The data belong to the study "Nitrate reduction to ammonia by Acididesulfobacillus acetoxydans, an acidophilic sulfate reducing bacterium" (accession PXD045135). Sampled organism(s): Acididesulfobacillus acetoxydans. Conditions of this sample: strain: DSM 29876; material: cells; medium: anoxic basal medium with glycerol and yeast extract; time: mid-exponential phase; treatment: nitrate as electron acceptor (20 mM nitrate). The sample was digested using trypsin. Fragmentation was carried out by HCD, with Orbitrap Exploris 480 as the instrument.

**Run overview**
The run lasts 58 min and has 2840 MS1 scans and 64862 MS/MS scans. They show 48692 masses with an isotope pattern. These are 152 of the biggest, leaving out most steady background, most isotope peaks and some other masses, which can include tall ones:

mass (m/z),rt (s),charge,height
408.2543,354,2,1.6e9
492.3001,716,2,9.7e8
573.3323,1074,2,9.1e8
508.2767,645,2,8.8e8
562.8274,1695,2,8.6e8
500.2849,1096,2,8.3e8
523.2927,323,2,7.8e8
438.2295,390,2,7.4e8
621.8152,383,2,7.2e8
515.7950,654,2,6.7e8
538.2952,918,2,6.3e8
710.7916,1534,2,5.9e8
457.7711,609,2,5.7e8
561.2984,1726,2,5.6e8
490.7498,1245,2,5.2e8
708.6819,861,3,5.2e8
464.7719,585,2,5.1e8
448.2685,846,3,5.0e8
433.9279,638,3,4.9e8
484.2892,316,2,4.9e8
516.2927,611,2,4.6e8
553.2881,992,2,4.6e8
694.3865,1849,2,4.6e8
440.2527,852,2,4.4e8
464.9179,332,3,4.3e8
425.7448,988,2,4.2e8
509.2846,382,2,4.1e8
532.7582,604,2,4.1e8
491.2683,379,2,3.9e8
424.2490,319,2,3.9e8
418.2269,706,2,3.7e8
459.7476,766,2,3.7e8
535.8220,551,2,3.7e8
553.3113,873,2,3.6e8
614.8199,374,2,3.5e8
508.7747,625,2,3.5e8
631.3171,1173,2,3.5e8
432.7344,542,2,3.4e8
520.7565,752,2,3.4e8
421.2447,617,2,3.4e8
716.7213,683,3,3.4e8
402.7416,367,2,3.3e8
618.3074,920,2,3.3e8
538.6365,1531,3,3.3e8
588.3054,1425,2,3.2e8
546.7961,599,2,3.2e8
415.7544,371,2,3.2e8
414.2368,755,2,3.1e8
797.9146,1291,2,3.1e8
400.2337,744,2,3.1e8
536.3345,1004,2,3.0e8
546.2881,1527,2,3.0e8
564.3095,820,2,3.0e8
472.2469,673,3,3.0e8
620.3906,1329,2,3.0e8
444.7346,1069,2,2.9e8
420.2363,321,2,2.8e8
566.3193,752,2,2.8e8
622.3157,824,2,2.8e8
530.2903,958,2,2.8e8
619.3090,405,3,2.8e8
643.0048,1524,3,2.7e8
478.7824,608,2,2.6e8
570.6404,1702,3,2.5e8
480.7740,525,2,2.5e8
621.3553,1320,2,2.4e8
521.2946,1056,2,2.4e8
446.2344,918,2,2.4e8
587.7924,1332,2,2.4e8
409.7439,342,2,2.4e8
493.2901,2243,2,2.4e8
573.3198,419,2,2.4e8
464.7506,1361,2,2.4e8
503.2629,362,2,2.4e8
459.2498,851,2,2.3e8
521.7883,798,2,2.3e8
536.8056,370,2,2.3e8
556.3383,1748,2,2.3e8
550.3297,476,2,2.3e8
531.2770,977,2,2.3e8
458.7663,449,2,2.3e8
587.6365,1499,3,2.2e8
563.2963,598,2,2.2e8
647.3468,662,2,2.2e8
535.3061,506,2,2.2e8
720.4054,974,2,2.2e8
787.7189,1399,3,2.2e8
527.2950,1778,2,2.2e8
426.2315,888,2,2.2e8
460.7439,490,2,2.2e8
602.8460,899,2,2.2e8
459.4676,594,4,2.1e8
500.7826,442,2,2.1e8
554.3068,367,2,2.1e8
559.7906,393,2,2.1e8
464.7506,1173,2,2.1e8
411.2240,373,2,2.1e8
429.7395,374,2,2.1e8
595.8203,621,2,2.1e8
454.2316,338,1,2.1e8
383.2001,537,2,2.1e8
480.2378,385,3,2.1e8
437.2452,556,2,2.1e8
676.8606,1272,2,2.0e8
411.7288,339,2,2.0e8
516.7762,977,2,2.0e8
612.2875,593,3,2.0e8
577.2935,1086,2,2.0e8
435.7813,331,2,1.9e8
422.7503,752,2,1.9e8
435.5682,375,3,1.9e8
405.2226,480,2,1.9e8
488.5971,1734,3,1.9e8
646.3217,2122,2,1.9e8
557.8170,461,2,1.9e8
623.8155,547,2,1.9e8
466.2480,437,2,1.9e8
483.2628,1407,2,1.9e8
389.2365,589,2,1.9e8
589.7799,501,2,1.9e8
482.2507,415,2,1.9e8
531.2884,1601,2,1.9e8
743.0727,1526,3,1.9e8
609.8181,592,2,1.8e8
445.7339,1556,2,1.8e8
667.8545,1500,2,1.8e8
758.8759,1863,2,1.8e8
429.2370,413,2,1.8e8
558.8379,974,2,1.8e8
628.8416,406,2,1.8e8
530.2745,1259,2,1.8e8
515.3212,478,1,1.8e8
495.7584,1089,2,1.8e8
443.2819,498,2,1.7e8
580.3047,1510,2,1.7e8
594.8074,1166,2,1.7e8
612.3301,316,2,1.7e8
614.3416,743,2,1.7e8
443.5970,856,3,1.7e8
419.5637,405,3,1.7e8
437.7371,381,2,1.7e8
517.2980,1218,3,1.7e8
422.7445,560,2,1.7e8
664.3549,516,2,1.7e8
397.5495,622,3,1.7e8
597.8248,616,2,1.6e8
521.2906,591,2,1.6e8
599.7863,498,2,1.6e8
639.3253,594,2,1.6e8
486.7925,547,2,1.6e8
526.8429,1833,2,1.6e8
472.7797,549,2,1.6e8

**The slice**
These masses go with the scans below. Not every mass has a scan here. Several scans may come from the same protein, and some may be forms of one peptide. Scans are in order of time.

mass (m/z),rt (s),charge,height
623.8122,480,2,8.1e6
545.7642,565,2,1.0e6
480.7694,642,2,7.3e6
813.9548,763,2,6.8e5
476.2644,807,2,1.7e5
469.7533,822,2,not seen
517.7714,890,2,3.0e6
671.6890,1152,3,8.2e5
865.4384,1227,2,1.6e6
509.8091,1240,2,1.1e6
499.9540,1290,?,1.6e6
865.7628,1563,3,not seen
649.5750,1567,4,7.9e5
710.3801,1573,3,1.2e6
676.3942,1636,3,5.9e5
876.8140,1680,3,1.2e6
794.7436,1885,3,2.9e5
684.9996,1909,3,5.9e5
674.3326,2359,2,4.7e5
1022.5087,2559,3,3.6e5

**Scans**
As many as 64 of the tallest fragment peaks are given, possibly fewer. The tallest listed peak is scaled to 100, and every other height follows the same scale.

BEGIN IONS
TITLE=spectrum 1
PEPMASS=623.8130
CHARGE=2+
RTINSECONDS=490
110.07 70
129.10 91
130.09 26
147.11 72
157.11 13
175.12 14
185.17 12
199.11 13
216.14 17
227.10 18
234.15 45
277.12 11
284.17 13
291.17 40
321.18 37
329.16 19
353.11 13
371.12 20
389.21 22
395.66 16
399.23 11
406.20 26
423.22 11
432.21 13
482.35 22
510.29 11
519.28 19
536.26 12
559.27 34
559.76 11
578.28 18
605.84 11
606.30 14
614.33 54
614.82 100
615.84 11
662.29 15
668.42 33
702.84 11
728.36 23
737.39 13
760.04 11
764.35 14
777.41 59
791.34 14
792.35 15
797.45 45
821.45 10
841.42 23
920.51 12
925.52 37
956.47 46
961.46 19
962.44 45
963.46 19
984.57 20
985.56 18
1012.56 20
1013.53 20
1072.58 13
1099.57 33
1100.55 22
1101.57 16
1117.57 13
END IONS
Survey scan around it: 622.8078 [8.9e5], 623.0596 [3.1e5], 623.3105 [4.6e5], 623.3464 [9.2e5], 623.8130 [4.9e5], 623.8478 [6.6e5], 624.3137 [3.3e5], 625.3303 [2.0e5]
Peptide: RGDHYVLN[Deamidated]GSK, 0.99
Source protein: Acyl-CoA dehydrogenase (DEACI_1116, A0A8S0VW80)
Fragment matches: prec-H2O++ 614.82, y1-H2O 129.10, y1 147.11, imm(H) 110.07, b8 956.47, y2 234.15, y3 291.17, y1-NH3 130.09, y4 406.20, b7 841.42, b6 728.36, b3 329.16, y5 519.28, y2-H2O 216.14

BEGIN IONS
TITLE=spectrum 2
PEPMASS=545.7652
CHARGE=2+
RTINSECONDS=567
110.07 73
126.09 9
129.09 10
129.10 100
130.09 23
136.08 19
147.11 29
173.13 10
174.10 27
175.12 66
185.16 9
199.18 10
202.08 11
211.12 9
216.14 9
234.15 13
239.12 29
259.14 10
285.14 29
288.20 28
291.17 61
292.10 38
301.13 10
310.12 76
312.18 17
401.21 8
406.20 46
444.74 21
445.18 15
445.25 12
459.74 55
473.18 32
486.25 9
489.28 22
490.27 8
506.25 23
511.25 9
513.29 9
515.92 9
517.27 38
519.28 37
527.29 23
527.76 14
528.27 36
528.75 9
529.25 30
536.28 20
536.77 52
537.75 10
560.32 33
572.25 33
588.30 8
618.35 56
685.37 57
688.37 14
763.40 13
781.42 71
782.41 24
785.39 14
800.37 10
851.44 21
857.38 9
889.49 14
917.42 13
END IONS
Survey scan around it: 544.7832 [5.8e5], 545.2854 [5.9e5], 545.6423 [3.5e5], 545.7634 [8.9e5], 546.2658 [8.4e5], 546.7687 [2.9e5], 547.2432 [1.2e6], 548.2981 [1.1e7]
Relative to scan 1, the neutral mass is about 156.10 Da lighter. Shared peaks include that scan's y1, y2, y3, y4 and y5.
Peptide: GDHYVLN[Deamidated]GSK, 0.99
Source protein: Acyl-CoA dehydrogenase (DEACI_1116, A0A8S0VW80)
Fragment matches: y1-H2O 129.10, b3 310.12, imm(H) 110.07, y7 781.42, y3 291.17, y6 618.35, y8++ 459.74, y4 406.20, b3-H2O 292.10, y5 519.28, b5 572.25, b4 473.18, y1 147.11, y1-NH3 130.09, imm(Y) 136.08, a4 445.18, y7-H2O 763.40, y2 234.15, int HY 301.13, y2-H2O 216.14, b8 857.38

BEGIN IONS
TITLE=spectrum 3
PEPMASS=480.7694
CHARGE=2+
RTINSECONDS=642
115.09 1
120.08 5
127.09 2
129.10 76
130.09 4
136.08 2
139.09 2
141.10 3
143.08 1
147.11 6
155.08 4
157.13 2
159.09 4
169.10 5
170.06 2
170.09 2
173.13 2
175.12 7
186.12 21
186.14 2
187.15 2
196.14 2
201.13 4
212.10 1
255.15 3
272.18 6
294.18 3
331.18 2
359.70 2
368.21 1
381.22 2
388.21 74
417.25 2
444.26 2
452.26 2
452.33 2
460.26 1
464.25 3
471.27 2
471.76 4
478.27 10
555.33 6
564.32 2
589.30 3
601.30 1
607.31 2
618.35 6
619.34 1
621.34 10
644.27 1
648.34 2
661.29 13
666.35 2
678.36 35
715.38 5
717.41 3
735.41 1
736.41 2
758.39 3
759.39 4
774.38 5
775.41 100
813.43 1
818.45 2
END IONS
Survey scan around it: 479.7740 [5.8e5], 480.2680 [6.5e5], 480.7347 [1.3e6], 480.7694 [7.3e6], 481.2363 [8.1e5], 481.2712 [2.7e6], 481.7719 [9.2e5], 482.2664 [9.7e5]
Peptide: GKPGGFLER, 0.99
Source protein: Cyanophycin synthetase (DEACI_0520, A0A8S0XAI5)
Fragment matches: y7 775.41, y7++ 388.21, y6 678.36, b2 186.12, y5 621.34, y1 175.12, b2-NH3 169.10, imm(F) 120.08, prec-H2O++ 471.76, int PG 155.08, y7-NH3 758.39, y4 564.32, y3 417.25, y8++ 452.26, int PG-CO 127.09, int PGGFLE 601.30, int PGG 212.10

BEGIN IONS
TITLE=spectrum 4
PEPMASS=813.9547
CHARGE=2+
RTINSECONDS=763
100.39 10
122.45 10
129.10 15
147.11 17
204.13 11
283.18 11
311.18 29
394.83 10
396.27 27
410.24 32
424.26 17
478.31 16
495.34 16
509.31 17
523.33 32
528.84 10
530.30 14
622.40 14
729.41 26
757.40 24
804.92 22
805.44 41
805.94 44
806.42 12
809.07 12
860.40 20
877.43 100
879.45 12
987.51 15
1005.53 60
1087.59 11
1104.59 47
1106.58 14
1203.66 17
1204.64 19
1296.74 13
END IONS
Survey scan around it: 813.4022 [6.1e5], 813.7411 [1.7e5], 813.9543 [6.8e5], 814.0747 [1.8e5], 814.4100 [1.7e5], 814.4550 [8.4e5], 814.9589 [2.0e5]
Peptide: IGGPVVVKPYNGNQGK, 0.90
Source protein: Cyanophycin synthetase (DEACI_0520, A0A8S0XAI5)
Fragment matches: y8 877.43, y9 1005.53, y10 1104.59, prec-NH3++ isotope 805.94, prec-NH3++ 805.44, b6 523.33, int GGPV 311.18, a5 396.27, y15++ 757.40, y8-NH3 860.40, y1 147.11, b5 424.26, y11 1203.66, a6 495.34, y1-H2O 129.10, b7 622.40, y2 204.13

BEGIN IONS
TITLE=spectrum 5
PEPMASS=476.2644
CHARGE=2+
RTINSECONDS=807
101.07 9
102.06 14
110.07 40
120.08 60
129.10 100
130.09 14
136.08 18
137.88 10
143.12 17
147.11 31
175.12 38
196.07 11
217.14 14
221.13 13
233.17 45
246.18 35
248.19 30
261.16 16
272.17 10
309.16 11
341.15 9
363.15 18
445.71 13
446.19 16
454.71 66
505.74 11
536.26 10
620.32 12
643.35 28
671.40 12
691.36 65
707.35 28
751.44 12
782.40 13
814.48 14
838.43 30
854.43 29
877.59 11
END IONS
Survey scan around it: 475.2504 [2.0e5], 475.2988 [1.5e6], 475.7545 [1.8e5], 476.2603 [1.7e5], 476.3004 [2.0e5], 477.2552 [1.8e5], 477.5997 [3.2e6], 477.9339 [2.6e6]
Peptide: LFASDTAVK, 0.90
Source protein: Acyl-CoA dehydrogenase (DEACI_1116, A0A8S0VW80)
Fragment matches: y1-H2O 129.10, y7 691.36, imm(F) 120.08, a2 233.17, y2 246.18, y1 147.11, y8 838.43, b2 261.16, y1-NH3 130.09, y6 620.32

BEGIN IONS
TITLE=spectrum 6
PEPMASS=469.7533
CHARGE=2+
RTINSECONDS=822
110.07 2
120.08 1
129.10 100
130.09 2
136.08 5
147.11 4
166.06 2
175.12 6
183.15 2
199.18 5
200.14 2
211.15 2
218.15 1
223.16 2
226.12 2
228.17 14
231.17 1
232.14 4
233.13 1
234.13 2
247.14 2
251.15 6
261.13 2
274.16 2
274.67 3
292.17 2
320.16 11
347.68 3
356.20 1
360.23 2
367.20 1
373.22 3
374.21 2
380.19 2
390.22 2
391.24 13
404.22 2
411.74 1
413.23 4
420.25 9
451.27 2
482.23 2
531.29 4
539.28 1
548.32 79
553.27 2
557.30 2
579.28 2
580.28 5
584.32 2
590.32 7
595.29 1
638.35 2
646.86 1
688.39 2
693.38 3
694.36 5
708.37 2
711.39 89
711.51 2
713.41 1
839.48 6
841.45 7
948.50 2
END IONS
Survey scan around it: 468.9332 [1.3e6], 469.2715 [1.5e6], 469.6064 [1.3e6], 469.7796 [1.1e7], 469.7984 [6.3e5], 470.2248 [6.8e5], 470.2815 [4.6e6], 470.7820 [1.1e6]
Peptide: no confident match

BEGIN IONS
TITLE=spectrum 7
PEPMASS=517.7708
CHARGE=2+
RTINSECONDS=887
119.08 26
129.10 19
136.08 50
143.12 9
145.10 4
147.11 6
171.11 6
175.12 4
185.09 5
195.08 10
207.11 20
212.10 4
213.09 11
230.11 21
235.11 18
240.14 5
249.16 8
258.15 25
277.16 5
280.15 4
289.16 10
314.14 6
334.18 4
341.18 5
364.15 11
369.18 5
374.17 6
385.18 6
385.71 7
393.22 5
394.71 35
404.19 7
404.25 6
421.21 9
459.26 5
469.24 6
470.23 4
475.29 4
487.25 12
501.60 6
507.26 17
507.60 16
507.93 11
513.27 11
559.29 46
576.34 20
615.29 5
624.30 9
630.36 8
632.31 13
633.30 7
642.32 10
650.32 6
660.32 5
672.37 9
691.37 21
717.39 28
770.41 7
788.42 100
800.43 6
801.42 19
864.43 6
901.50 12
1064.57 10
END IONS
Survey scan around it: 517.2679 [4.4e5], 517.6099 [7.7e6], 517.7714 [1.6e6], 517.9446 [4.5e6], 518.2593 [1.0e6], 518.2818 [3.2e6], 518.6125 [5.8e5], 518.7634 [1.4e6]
Peptide: VAM[Oxidation]SLLDGGR, 0.90
Source protein: Acyl-CoA dehydrogenase (DEACI_1116, A0A8S0VW80)
Fragment matches: y7 717.39, y3 289.16, a2 143.12, y6 630.36, y4 404.19, b2 171.11, y8 864.43, y8-CH4SO 800.43, b4-CH4SO 341.18, y1 175.12
Likely also present: TQSGIYLPDTAKEK (3+, m/z 517.61): y1 147.11, b2 230.11, b4 374.17, y3 404.25, y4 475.29, b5 487.25, y5 576.34, b6 650.32, y6 691.37, y7 788.42, y8 901.50, y9 1064.57

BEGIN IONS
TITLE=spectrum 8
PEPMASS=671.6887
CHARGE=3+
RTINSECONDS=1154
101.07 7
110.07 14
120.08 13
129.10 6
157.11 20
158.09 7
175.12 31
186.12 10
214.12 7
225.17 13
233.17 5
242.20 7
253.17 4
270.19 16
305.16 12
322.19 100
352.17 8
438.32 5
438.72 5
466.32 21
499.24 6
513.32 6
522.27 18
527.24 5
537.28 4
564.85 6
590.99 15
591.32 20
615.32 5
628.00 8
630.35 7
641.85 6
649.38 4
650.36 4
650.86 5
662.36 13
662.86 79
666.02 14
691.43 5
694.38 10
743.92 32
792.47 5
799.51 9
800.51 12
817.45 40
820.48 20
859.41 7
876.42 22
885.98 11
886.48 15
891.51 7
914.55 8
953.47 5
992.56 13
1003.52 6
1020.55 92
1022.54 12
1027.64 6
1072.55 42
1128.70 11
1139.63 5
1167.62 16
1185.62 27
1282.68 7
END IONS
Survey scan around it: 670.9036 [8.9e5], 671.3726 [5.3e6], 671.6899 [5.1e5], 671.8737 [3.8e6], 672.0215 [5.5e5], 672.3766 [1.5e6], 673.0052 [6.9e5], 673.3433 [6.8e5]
Peptide: GGQHFVQGYLQREPQIR, 0.90
Source protein: Adenylate cyclase (DEACI_1410, A0A8S0WFI8)
Fragment matches: y13++ 817.45, y12++ 743.92, y1 175.12, y14+++ isotope 591.32, y1-H2O 157.11, y14++ isotope 886.48, y14+++ 590.99, prec-NH3+++ 666.02, imm(H) 110.07, imm(F) 120.08, y14++ 885.98, y11++ 694.38, y10++ 630.35, y1-NH3 158.09, imm(Q) 101.07, y4 513.32, b5 527.24
Likely also present: RLPVPQEAEFR (2+, m/z 671.37): b2 270.19, y2 322.19, b4 466.32, y4 522.27, b6 691.43, b7 820.48, y7 876.42, b8 891.51, b9 1020.55, y9 1072.55, b10 1167.62

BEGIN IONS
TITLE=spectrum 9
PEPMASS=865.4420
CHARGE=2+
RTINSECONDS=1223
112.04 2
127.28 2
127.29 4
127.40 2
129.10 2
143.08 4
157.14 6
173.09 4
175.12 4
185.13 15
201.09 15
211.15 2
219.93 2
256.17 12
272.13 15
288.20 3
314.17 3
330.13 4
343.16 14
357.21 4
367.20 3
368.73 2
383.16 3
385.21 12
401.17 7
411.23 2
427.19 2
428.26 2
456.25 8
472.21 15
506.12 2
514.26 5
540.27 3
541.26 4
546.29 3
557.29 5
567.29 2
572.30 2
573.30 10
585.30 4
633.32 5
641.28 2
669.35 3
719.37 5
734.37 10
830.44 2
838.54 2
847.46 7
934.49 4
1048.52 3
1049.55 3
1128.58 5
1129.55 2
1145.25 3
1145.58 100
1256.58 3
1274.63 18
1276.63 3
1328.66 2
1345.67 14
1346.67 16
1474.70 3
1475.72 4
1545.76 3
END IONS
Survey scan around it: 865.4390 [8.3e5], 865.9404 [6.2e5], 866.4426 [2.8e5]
Peptide: IAAEAEPNSLTSEELR, 0.99
Source protein: NADP-dependent oxidoreductase domain protein (DEACI_1001, A0A8S0W258)
Fragment matches: y10 1145.58, y11 1274.63, y12 isotope 1346.67, int AAE 272.13, int AE 201.09, b2 185.13, int AAEA 343.16, y12 1345.67, b4 385.21, b3 256.17, y10++ 573.30, y6 734.37, b5 456.25, y7 847.46, int AEAE 401.17, a2 157.14, y5 633.32, b6 585.30, int AE-CO 173.09, y8 934.49, a4 357.21, y1 175.12, int EAE 330.13, int AA 143.08, y4 546.29, y9 1048.52, y14 1545.76, y2 288.20, b4-H2O 367.20, y13 1474.70, a5 428.26, int EAEP 427.19, y7-NH3 830.44, y12-NH3 1328.66

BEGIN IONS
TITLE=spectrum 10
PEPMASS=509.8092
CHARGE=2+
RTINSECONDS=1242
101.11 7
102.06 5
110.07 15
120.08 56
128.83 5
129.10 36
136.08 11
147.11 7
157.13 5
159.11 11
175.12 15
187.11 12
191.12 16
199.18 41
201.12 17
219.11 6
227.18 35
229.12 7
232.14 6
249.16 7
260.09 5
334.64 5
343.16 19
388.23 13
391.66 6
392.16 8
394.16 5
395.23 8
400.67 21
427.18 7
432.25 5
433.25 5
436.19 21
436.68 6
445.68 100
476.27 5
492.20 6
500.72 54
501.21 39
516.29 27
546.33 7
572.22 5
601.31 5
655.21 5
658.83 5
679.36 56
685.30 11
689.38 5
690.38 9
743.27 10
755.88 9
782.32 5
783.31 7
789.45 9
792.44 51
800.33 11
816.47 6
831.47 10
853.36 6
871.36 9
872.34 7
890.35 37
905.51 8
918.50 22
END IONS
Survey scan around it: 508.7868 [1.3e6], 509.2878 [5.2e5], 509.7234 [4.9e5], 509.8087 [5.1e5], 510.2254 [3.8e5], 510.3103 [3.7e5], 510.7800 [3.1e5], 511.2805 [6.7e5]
Peptide: LLIYQAAAR, 0.99
Source protein: Acyl-CoA dehydrogenase (DEACI_1116, A0A8S0VW80)
Fragment matches: y6 679.36, y7 792.44, a2 199.18, b2 227.18, y5 516.29, y1 175.12, y4 388.23, imm(Y) 136.08

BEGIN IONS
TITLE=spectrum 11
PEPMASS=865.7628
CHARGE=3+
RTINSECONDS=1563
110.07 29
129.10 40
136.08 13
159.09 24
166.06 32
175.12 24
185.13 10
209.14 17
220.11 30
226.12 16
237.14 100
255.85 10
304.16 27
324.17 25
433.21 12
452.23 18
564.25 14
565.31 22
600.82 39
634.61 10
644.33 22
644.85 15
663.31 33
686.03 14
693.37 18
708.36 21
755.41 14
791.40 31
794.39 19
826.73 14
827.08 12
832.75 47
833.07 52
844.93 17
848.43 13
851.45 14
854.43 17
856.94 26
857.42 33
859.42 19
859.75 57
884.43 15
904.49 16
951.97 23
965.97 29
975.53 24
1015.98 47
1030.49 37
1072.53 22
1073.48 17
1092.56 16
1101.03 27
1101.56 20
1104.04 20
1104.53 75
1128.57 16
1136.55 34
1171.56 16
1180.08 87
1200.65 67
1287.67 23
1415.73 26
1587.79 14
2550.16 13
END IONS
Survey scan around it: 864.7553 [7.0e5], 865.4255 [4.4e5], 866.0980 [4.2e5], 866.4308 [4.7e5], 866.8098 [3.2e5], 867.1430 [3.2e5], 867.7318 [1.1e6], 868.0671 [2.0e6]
Peptide: VHSAGIGAWEGDGASPQALKVMEER, 0.99
Source protein: Protein-tyrosine-phosphatase (DEACI_0369, A0A8S0WE07)
Fragment matches: b2 237.14, y23++ 1180.08, y10 1200.65, prec-H2O+++ 859.75, y19++ 1015.98, y10++ 600.82, y22++ 1136.55, y5 663.31, y6 791.40, imm(H) 110.07, y21++ 1101.03, y2 304.16, y13 1415.73, b3 324.17, imm(W) 159.09, y1 175.12, y8 975.53, y17++ 951.97, y11 1287.67, y11++ 644.33, b6 565.31, y20++ 1072.53, y13++ 708.36, y15++ 794.39, b8 693.37, b5 452.23, a2 209.14, int PQ 226.12, y7 904.49, y23-NH3++ 1171.56, y4 564.25, y15 1587.79, y3 433.21, int AL 185.13

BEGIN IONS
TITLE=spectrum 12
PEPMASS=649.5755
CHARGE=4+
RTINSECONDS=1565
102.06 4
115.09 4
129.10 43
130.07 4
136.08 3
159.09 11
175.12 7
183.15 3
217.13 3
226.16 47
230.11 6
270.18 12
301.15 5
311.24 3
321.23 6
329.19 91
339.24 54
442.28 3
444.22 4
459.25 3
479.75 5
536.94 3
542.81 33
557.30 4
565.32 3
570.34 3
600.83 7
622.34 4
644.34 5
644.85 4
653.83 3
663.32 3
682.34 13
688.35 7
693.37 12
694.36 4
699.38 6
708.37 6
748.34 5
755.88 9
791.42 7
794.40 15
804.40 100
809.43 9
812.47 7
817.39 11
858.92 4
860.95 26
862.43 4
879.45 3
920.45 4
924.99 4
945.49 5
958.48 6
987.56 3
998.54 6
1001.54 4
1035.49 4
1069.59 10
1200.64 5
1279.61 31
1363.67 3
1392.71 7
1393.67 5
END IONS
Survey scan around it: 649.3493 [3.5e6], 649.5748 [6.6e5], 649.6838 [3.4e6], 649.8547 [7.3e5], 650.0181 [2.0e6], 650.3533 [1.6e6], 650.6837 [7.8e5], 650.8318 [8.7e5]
The same neutral mass as scan 11, at another charge and at about the same time. Recurring here: scan 11's y1, y5, y6, y10, y10++, y11++, y13++ and y15++.
Peptide: VHSAGIGAWEGDGASPQALKVMEER, 0.90
Source protein: Protein-tyrosine-phosphatase (DEACI_0369, A0A8S0WE07)
Fragment matches: y15++ 794.40, b8 693.37, imm(W) 159.09, y10++ 600.83, y1 175.12, y6 791.42, y13-H2O++ 699.38, y13++ 708.37, b20-NH3++ 958.48, y11++ 644.34, y10 1200.64, y16++ 858.92, imm(E) 102.06, b7 622.34, b9 879.45, y5 663.32, b6 565.32
Likely also present: PKIPFGPTYKEMLDPGR (3+, m/z 649.35): b2 226.16, y3 329.19, b3 339.24, y4 444.22, y5 557.30, y6 688.35, y7 817.39, y8 945.49, y12 1363.67

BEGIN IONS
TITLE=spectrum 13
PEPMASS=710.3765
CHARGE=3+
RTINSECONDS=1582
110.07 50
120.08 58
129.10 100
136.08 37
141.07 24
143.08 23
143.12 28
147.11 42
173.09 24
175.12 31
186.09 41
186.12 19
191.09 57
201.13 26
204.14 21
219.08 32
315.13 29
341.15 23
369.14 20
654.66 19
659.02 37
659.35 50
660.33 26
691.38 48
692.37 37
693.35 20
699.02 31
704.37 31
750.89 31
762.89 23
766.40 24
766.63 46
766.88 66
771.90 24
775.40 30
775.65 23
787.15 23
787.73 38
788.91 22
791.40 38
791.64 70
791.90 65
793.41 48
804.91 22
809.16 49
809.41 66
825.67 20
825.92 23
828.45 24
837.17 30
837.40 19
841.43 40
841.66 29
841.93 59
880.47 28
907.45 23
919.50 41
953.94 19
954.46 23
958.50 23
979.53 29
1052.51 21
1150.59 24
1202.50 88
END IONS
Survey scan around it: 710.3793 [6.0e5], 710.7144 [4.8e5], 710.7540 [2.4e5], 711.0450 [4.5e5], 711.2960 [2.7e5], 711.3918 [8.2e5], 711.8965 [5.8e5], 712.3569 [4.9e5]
Peptide: GPHGVTAFLVDKDTPGFSVGK, 0.90
Source protein: Acyl-CoA dehydrogenase (DEACI_1116, A0A8S0VW80)
Fragment matches: y1-H2O 129.10, y16++ isotope 841.93, imm(F) 120.08, y19+++ isotope 659.35, imm(H) 110.07, y7 691.38, y1 147.11, y18++ 919.50, y16++ 841.43, y19+++ 659.02, prec-H2O+++ 704.37, y8-NH3 775.40, b10 979.53, b9 880.47, b13-H2O++ 660.33, y11 1150.59, y9 907.45, y2 204.14, y2-H2O 186.12

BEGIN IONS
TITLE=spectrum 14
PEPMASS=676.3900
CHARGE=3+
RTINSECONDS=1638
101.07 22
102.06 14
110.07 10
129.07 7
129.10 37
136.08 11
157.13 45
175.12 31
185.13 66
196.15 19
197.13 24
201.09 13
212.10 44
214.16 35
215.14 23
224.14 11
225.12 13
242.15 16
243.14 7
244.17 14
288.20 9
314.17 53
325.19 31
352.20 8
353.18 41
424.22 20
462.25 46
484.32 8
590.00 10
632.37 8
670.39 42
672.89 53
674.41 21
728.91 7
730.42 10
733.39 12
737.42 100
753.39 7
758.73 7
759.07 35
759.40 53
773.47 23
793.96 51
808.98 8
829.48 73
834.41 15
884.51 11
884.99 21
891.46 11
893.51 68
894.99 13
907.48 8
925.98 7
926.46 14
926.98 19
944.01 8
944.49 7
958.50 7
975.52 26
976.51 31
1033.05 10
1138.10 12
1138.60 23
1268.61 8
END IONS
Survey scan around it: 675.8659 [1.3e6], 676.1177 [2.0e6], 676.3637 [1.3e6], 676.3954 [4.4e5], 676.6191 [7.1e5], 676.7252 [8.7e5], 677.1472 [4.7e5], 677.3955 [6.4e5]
Peptide: QIQAIEGANVYSLRPVIR, 0.90
Source protein: Cyanophycin synthetase (DEACI_0520, A0A8S0XAI5)
Fragment matches: y13++ 737.42, y15++ 829.48, y16++ 893.51, int AI 185.13, int AIE 314.17, y12++ 672.89, y14++ 793.96, int AI-CO 157.13, prec-H2O+++ 670.39, b3-NH3 353.18, a2 214.16, y1 175.12, int PV 197.13, int IE-CO 215.14, a1 101.07, y16-NH3++ 884.99, b2 242.15, imm(E) 102.06, b2-NH3 225.12, b2-H2O 224.14, y16-H2O++ 884.51, imm(Y) 136.08, y2 288.20, y4 484.32, b3-H2O 352.20, int IE 243.14, y13-NH3++ 728.91, int GA 129.07

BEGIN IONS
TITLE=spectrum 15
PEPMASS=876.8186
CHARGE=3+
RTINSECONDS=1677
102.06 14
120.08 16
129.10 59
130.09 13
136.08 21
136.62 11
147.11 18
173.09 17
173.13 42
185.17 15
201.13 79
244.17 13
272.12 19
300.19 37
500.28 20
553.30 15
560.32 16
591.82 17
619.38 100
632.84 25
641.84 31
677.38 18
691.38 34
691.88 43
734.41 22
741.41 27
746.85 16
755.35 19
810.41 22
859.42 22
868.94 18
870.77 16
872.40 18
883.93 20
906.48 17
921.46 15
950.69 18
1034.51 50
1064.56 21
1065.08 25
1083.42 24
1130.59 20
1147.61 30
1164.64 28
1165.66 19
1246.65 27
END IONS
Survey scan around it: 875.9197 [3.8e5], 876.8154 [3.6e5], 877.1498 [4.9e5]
Peptide: SLVAEAVKPHSYVVLNADDPYVLK at M+1, 0.90
Source protein: Cyanophycin synthetase (DEACI_0520, A0A8S0XAI5)
Fragment matches: y5 619.38, b2 201.13, y1-H2O 129.10, y9 1034.51, b13++ isotope 691.88, a2 173.13, b3 300.19, b13++ 691.38, b12++ 641.84, y10 1147.61, y21++ 1164.64, y11 1246.65, b12-H2O++ 632.84, y6 734.41, imm(Y) 136.08, y19++ 1064.56, b5 500.28, y10-NH3 1130.59, int AEA 272.12, y1 147.11, y16-H2O++ 906.48, b11++ 560.32, b6-H2O 553.30, imm(E) 102.06, y1-NH3 130.09

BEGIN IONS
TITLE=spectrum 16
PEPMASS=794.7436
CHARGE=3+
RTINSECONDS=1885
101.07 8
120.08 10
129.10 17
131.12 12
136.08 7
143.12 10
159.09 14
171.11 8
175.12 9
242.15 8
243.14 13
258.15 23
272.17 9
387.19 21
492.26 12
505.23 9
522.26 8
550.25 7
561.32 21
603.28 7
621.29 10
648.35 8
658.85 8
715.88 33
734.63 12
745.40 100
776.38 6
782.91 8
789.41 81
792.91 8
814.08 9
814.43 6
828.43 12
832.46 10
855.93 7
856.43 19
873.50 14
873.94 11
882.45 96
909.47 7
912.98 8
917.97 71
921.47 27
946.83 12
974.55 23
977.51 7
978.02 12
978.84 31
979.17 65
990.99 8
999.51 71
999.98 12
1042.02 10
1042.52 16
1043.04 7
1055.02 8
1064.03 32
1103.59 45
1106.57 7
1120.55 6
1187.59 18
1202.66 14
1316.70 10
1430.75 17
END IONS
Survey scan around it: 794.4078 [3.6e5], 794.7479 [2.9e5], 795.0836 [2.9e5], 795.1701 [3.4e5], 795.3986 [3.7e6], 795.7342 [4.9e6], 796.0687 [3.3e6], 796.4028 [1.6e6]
Peptide: AVQELWASAPTERTPAEWALR, 0.90
Source protein: NADP-dependent oxidoreductase domain protein (DEACI_1001, A0A8S0W258)
Fragment matches: y6 745.40, y16++ 921.47, y18++ 1042.52, imm(W) 159.09, y17++ 978.02, y15++ 828.43, a2 143.12, y1 175.12, y14++ 792.91, imm(Q) 101.07, b2 171.11, y19++ 1106.57
Likely also present: SGLEYAWFNNVETKPGVGYPR (3+, m/z 795.40): b3 258.15, y2 272.17, b4 387.19, y4 492.26, b5 550.25, b6 621.29, y6 648.35, y8 873.50, y9 974.55, y10 1103.59, y11 1202.66, y12 1316.70, y13 1430.75

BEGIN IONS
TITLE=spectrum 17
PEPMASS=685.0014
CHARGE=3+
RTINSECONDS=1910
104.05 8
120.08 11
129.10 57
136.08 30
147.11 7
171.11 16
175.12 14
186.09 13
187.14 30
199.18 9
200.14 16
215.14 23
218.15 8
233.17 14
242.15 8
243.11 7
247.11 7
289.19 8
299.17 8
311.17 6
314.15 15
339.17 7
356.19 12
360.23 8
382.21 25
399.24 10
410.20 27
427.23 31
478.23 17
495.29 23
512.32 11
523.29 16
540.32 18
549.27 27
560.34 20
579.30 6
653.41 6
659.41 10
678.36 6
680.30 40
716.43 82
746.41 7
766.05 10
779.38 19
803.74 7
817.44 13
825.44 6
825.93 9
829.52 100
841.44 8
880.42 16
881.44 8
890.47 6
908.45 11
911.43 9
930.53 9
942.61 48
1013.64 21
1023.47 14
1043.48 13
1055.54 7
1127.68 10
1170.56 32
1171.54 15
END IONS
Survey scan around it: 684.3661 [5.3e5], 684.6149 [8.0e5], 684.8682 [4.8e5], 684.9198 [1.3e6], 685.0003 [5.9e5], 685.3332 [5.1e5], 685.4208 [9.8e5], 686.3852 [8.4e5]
Peptide: FITNSGYAGVYTVMASTDR, 0.90
Source protein: Acyl-CoA dehydrogenase (DEACI_1116, A0A8S0VW80)
Fragment matches: y6 680.30, imm(Y) 136.08, y5 549.27, y7 779.38, y4 478.23, y8 880.42, y1 175.12, a2 233.17, y9 1043.48, imm(F) 120.08, b9 911.43, imm(M) 104.05
Likely also present: LGANAILGVSLAAAK (2+, m/z 684.92): y1 147.11, b2 171.11, y2 218.15, b3 242.15, y3 289.19, b4 356.19, y4 360.23, b5 427.23, y6 560.34, y7 659.41, y8 716.43, y9 829.52, y10 942.61, y11 1013.64, y12 1127.68

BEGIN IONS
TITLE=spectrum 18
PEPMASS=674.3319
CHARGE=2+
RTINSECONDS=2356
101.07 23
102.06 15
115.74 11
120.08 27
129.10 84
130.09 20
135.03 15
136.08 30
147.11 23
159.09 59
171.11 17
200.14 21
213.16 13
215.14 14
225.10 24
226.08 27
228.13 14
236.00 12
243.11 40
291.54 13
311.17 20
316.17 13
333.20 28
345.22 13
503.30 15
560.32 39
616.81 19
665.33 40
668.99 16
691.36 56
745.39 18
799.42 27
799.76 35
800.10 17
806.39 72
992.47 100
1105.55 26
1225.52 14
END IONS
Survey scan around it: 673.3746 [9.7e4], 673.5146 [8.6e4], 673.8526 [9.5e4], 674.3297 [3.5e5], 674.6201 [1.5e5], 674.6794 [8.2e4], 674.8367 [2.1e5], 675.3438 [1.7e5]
Peptide: QNIWDMGGLWK, 0.99
Source protein: NAD(P)H-quinone oxidoreductase chain 5 (DEACI_0895, A0A8S0XCP1)
Fragment matches: y8 992.47, y1-H2O 129.10, y7 806.39, imm(W) 159.09, y6 691.36, b2 243.11, prec-H2O++ 665.33, y5 560.32, y2 333.20, b2-NH3 226.08, y9 1105.55, b2-H2O 225.10, a1 101.07, y1 147.11, int NI-CO 200.14, y1-NH3 130.09, int GL 171.11, y4 503.30, int NI 228.13

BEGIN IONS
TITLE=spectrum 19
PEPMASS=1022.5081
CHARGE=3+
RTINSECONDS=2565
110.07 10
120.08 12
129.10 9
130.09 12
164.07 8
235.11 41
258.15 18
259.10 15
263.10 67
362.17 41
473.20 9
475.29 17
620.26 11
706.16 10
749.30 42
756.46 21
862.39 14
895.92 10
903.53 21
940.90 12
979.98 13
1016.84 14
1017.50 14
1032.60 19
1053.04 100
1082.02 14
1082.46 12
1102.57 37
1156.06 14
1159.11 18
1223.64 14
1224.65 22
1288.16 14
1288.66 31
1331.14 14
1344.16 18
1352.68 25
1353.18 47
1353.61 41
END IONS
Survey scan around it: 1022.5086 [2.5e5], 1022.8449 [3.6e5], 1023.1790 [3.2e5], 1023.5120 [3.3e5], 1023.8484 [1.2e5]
Peptide: DFVEEEIVPLASVTDETHEFPLASIQK and a sodium ion in place of a proton (+21.982 Da), position not fixed by the fragments, 0.40
Source protein: Acyl-CoA dehydrogenase (DEACI_1116, A0A8S0VW80), if the peptide is right
Fragment matches: y19++ 1053.04, b2 263.10, y24++ isotope 1353.18, b6 749.30, b3 362.17, a2 235.11, y20++ 1102.57, y23++ isotope 1288.66, y24++ 1352.68, y8 903.53, y7 756.46, y21++ 1159.11, y2-NH3 258.15, y24-NH3++ 1344.16, y4 475.29, int EE 259.10, b7 862.39, prec-NH3+++ 1016.84, y23++ 1288.16, y22++ 1223.64, y1-NH3 130.09, imm(F) 120.08, b5 620.26, imm(H) 110.07, b4-H2O 473.20, y1-H2O 129.10

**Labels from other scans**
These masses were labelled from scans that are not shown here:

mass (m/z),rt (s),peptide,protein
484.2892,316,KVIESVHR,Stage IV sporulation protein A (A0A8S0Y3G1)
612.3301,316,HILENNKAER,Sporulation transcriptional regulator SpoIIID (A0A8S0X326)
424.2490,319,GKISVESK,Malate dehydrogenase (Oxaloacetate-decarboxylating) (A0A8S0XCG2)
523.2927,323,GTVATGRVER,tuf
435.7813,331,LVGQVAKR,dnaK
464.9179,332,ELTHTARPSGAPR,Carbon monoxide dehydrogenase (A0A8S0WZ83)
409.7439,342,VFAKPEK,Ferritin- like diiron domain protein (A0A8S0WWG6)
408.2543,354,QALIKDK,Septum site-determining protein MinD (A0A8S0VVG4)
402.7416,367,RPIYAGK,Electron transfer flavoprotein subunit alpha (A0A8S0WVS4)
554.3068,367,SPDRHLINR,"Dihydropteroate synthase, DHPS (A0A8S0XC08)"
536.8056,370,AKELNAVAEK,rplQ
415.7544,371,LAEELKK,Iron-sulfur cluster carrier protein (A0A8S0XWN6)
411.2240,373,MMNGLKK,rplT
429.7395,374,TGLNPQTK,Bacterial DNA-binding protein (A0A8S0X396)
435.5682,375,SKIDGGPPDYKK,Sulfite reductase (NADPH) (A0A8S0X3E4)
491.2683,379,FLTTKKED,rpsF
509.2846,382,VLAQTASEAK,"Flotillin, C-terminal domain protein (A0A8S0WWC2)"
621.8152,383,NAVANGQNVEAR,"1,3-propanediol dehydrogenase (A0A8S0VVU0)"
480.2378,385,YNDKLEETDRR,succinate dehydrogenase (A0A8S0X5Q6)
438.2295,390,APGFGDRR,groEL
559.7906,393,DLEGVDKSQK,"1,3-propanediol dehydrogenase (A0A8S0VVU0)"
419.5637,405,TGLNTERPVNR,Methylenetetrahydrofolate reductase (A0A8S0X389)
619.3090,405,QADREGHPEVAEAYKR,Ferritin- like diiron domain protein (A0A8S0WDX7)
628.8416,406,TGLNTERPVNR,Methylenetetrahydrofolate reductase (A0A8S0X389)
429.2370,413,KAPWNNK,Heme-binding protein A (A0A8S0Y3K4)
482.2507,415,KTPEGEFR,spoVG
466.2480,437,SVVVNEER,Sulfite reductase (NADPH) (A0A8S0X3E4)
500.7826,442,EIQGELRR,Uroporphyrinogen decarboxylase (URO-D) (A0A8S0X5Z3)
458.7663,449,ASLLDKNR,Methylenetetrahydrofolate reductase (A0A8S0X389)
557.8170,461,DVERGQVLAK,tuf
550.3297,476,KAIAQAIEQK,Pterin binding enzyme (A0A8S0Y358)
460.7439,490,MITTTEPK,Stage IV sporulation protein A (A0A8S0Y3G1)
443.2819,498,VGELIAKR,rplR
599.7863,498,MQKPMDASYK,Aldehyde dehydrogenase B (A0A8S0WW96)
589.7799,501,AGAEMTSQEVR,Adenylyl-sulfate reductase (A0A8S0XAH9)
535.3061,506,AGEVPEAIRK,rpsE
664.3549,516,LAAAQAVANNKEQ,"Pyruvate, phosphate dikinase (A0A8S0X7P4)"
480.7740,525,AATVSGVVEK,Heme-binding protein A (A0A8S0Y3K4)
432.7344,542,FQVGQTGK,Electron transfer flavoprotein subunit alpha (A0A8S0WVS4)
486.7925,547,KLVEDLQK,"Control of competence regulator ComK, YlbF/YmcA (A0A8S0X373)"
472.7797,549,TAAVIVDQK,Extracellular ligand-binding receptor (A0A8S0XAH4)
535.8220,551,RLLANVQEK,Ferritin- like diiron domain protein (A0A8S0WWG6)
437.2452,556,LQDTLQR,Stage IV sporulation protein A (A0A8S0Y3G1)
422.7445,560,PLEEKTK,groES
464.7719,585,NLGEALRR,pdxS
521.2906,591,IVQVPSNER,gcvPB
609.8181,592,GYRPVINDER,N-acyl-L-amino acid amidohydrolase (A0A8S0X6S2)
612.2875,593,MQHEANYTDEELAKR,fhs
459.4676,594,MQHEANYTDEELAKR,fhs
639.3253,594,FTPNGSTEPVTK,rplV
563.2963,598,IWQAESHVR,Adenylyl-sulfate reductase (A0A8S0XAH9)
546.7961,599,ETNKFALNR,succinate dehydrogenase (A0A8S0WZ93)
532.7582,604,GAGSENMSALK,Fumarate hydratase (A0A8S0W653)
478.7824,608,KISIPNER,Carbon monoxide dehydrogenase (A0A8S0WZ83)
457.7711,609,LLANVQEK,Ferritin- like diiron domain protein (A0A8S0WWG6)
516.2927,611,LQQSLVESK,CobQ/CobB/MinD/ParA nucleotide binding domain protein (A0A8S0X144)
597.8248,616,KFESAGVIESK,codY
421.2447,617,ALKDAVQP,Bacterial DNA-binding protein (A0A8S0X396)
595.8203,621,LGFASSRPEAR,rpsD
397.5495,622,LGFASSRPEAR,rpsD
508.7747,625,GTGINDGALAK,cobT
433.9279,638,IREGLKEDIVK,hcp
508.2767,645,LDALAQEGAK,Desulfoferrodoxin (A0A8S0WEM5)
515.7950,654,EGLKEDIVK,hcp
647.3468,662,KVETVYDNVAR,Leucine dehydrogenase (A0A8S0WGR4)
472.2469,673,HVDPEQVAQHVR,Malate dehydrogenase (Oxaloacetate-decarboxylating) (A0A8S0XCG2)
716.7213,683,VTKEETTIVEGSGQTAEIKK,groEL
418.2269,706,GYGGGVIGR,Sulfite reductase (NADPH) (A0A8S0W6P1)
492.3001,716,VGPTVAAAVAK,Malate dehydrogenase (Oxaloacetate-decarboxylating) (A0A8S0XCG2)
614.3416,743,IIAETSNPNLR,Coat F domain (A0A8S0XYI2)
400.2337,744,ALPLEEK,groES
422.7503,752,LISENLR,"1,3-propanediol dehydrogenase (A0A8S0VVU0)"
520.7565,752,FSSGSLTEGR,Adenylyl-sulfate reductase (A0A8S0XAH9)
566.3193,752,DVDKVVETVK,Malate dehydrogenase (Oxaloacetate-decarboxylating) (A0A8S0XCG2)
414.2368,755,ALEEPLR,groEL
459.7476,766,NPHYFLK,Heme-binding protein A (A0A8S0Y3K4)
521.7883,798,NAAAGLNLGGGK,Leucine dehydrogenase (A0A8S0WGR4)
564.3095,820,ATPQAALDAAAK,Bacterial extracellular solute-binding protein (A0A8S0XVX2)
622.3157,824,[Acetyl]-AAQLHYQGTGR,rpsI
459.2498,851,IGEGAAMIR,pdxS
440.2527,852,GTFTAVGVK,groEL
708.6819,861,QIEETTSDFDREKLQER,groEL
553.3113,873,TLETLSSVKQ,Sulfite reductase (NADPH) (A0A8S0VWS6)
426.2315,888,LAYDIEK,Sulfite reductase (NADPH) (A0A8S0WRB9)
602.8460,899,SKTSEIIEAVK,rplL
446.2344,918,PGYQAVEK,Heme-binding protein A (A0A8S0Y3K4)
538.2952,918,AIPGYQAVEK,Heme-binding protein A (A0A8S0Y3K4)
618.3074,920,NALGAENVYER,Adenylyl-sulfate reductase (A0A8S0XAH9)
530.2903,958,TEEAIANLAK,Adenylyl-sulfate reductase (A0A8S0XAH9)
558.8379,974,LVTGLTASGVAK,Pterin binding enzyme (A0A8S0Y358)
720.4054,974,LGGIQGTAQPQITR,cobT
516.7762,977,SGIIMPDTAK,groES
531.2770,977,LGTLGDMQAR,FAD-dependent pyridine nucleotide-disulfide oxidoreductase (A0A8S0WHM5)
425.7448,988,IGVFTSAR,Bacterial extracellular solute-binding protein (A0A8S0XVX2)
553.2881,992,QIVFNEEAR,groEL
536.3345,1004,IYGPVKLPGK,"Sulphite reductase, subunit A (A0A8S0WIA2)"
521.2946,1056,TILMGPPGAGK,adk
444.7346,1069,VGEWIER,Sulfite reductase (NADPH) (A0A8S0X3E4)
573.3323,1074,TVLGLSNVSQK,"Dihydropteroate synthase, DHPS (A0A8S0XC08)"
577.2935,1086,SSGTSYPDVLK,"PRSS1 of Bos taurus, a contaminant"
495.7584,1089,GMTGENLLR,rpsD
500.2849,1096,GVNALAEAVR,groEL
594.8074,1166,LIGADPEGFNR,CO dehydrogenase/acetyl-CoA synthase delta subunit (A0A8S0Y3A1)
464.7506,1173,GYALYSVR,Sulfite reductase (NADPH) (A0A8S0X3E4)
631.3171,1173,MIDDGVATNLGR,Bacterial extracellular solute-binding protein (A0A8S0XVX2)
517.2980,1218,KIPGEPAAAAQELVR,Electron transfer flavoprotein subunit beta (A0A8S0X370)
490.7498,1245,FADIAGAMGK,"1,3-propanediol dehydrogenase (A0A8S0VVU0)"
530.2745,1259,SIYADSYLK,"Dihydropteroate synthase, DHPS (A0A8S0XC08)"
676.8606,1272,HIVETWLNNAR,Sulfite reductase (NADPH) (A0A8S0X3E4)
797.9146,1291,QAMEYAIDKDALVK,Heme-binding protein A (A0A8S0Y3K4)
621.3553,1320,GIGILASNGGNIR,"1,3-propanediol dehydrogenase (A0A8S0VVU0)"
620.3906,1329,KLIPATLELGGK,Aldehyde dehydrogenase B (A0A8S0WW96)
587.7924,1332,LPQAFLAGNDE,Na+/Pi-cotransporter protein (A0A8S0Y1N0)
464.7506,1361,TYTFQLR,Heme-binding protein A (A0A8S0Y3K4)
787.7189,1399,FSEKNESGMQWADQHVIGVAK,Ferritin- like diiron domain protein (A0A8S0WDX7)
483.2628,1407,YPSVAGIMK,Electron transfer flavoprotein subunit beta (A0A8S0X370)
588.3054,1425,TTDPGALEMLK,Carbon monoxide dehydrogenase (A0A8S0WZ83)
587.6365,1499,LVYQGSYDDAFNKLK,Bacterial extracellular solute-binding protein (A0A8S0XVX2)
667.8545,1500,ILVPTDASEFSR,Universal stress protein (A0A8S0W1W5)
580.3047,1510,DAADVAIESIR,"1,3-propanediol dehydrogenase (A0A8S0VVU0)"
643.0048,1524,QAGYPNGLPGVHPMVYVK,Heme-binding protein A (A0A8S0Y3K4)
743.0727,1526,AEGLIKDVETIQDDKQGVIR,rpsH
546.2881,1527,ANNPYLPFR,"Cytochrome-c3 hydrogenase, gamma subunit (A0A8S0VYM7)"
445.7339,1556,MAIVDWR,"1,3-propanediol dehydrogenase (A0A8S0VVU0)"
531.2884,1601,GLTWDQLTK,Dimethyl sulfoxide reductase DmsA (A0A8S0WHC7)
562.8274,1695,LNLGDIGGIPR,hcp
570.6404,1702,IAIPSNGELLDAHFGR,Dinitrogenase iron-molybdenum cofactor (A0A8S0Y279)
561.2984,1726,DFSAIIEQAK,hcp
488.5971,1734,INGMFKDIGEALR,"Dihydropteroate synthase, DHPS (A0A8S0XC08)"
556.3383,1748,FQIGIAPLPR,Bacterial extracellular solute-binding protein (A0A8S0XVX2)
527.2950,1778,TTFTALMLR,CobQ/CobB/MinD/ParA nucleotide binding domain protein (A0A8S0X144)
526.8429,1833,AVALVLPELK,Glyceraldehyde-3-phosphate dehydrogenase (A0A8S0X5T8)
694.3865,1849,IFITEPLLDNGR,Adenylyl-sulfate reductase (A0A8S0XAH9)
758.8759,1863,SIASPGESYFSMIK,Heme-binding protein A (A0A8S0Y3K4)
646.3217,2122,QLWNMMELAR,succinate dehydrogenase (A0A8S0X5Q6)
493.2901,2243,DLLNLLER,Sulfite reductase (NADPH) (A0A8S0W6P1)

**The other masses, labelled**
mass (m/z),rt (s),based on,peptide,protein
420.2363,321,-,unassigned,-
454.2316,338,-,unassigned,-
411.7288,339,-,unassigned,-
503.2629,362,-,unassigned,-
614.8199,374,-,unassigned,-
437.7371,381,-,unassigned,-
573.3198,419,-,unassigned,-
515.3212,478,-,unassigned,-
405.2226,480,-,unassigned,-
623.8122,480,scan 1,RGDHYVLN[Deamidated]GSK,Acyl-CoA dehydrogenase (A0A8S0VW80)
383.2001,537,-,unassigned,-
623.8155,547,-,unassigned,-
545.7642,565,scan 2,GDHYVLN[Deamidated]GSK,Acyl-CoA dehydrogenase (A0A8S0VW80)
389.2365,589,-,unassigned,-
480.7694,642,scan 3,GKPGGFLER,Cyanophycin synthetase (A0A8S0XAI5)
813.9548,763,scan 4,IGGPVVVKPYNGNQGK,Cyanophycin synthetase (A0A8S0XAI5)
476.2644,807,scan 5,LFASDTAVK,Acyl-CoA dehydrogenase (A0A8S0VW80)
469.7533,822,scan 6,unassigned,-
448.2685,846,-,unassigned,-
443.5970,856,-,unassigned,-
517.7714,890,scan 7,VAM[Oxidation]SLLDGGR,Acyl-CoA dehydrogenase (A0A8S0VW80)
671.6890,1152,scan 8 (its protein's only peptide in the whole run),GGQHFVQGYLQREPQIR,Adenylate cyclase (A0A8S0WFI8) (rests on one peptide)
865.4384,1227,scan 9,IAAEAEPNSLTSEELR,NADP-dependent oxidoreductase domain protein (A0A8S0W258)
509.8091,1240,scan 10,LLIYQAAAR,Acyl-CoA dehydrogenase (A0A8S0VW80)
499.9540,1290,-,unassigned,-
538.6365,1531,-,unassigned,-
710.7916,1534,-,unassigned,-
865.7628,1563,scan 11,VHSAGIGAWEGDGASPQALKVMEER,Protein-tyrosine-phosphatase (A0A8S0WE07)
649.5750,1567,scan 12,VHSAGIGAWEGDGASPQALKVMEER,Protein-tyrosine-phosphatase (A0A8S0WE07)
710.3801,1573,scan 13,GPHGVTAFLVDKDTPGFSVGK,Acyl-CoA dehydrogenase (A0A8S0VW80)
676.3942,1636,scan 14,QIQAIEGANVYSLRPVIR,Cyanophycin synthetase (A0A8S0XAI5)
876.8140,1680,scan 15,SLVAEAVKPHSYVVLNADDPYVLK at M+1,Cyanophycin synthetase (A0A8S0XAI5)
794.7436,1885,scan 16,AVQELWASAPTERTPAEWALR,NADP-dependent oxidoreductase domain protein (A0A8S0W258)
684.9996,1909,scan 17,FITNSGYAGVYTVMASTDR,Acyl-CoA dehydrogenase (A0A8S0VW80)
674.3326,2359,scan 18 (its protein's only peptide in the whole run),QNIWDMGGLWK,NAD(P)H-quinone oxidoreductase chain 5 (A0A8S0XCP1) (rests on one peptide)
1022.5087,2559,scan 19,"DFVEEEIVPLASVTDETHEFPLASIQK plus a sodium ion in place of a proton (+21.982 Da), site not determined (only a guess)","Acyl-CoA dehydrogenase (A0A8S0VW80), if the peptide is right"

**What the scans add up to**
- Scans 1, 2, 5, 7, 10, 13 and 17: 7 peptides of Acyl-CoA dehydrogenase (DEACI_1116, A0A8S0VW80). These scans cover residues 165-175, 177-195, 198-218, 255-264, 318-326 and 342-350 of its 400 residues. Scan 19 may belong here too.
- Scans 3, 4, 14 and 15: 4 peptides of Cyanophycin synthetase (DEACI_0520, A0A8S0XAI5). These scans cover residues 5-22, 60-68, 249-264 and 595-618 of its 881 residues.
- Scans 9 and 16: 2 peptides of NADP-dependent oxidoreductase domain protein (DEACI_1001, A0A8S0W258). These scans cover residues 219-239 and 266-281 of its 380 residues.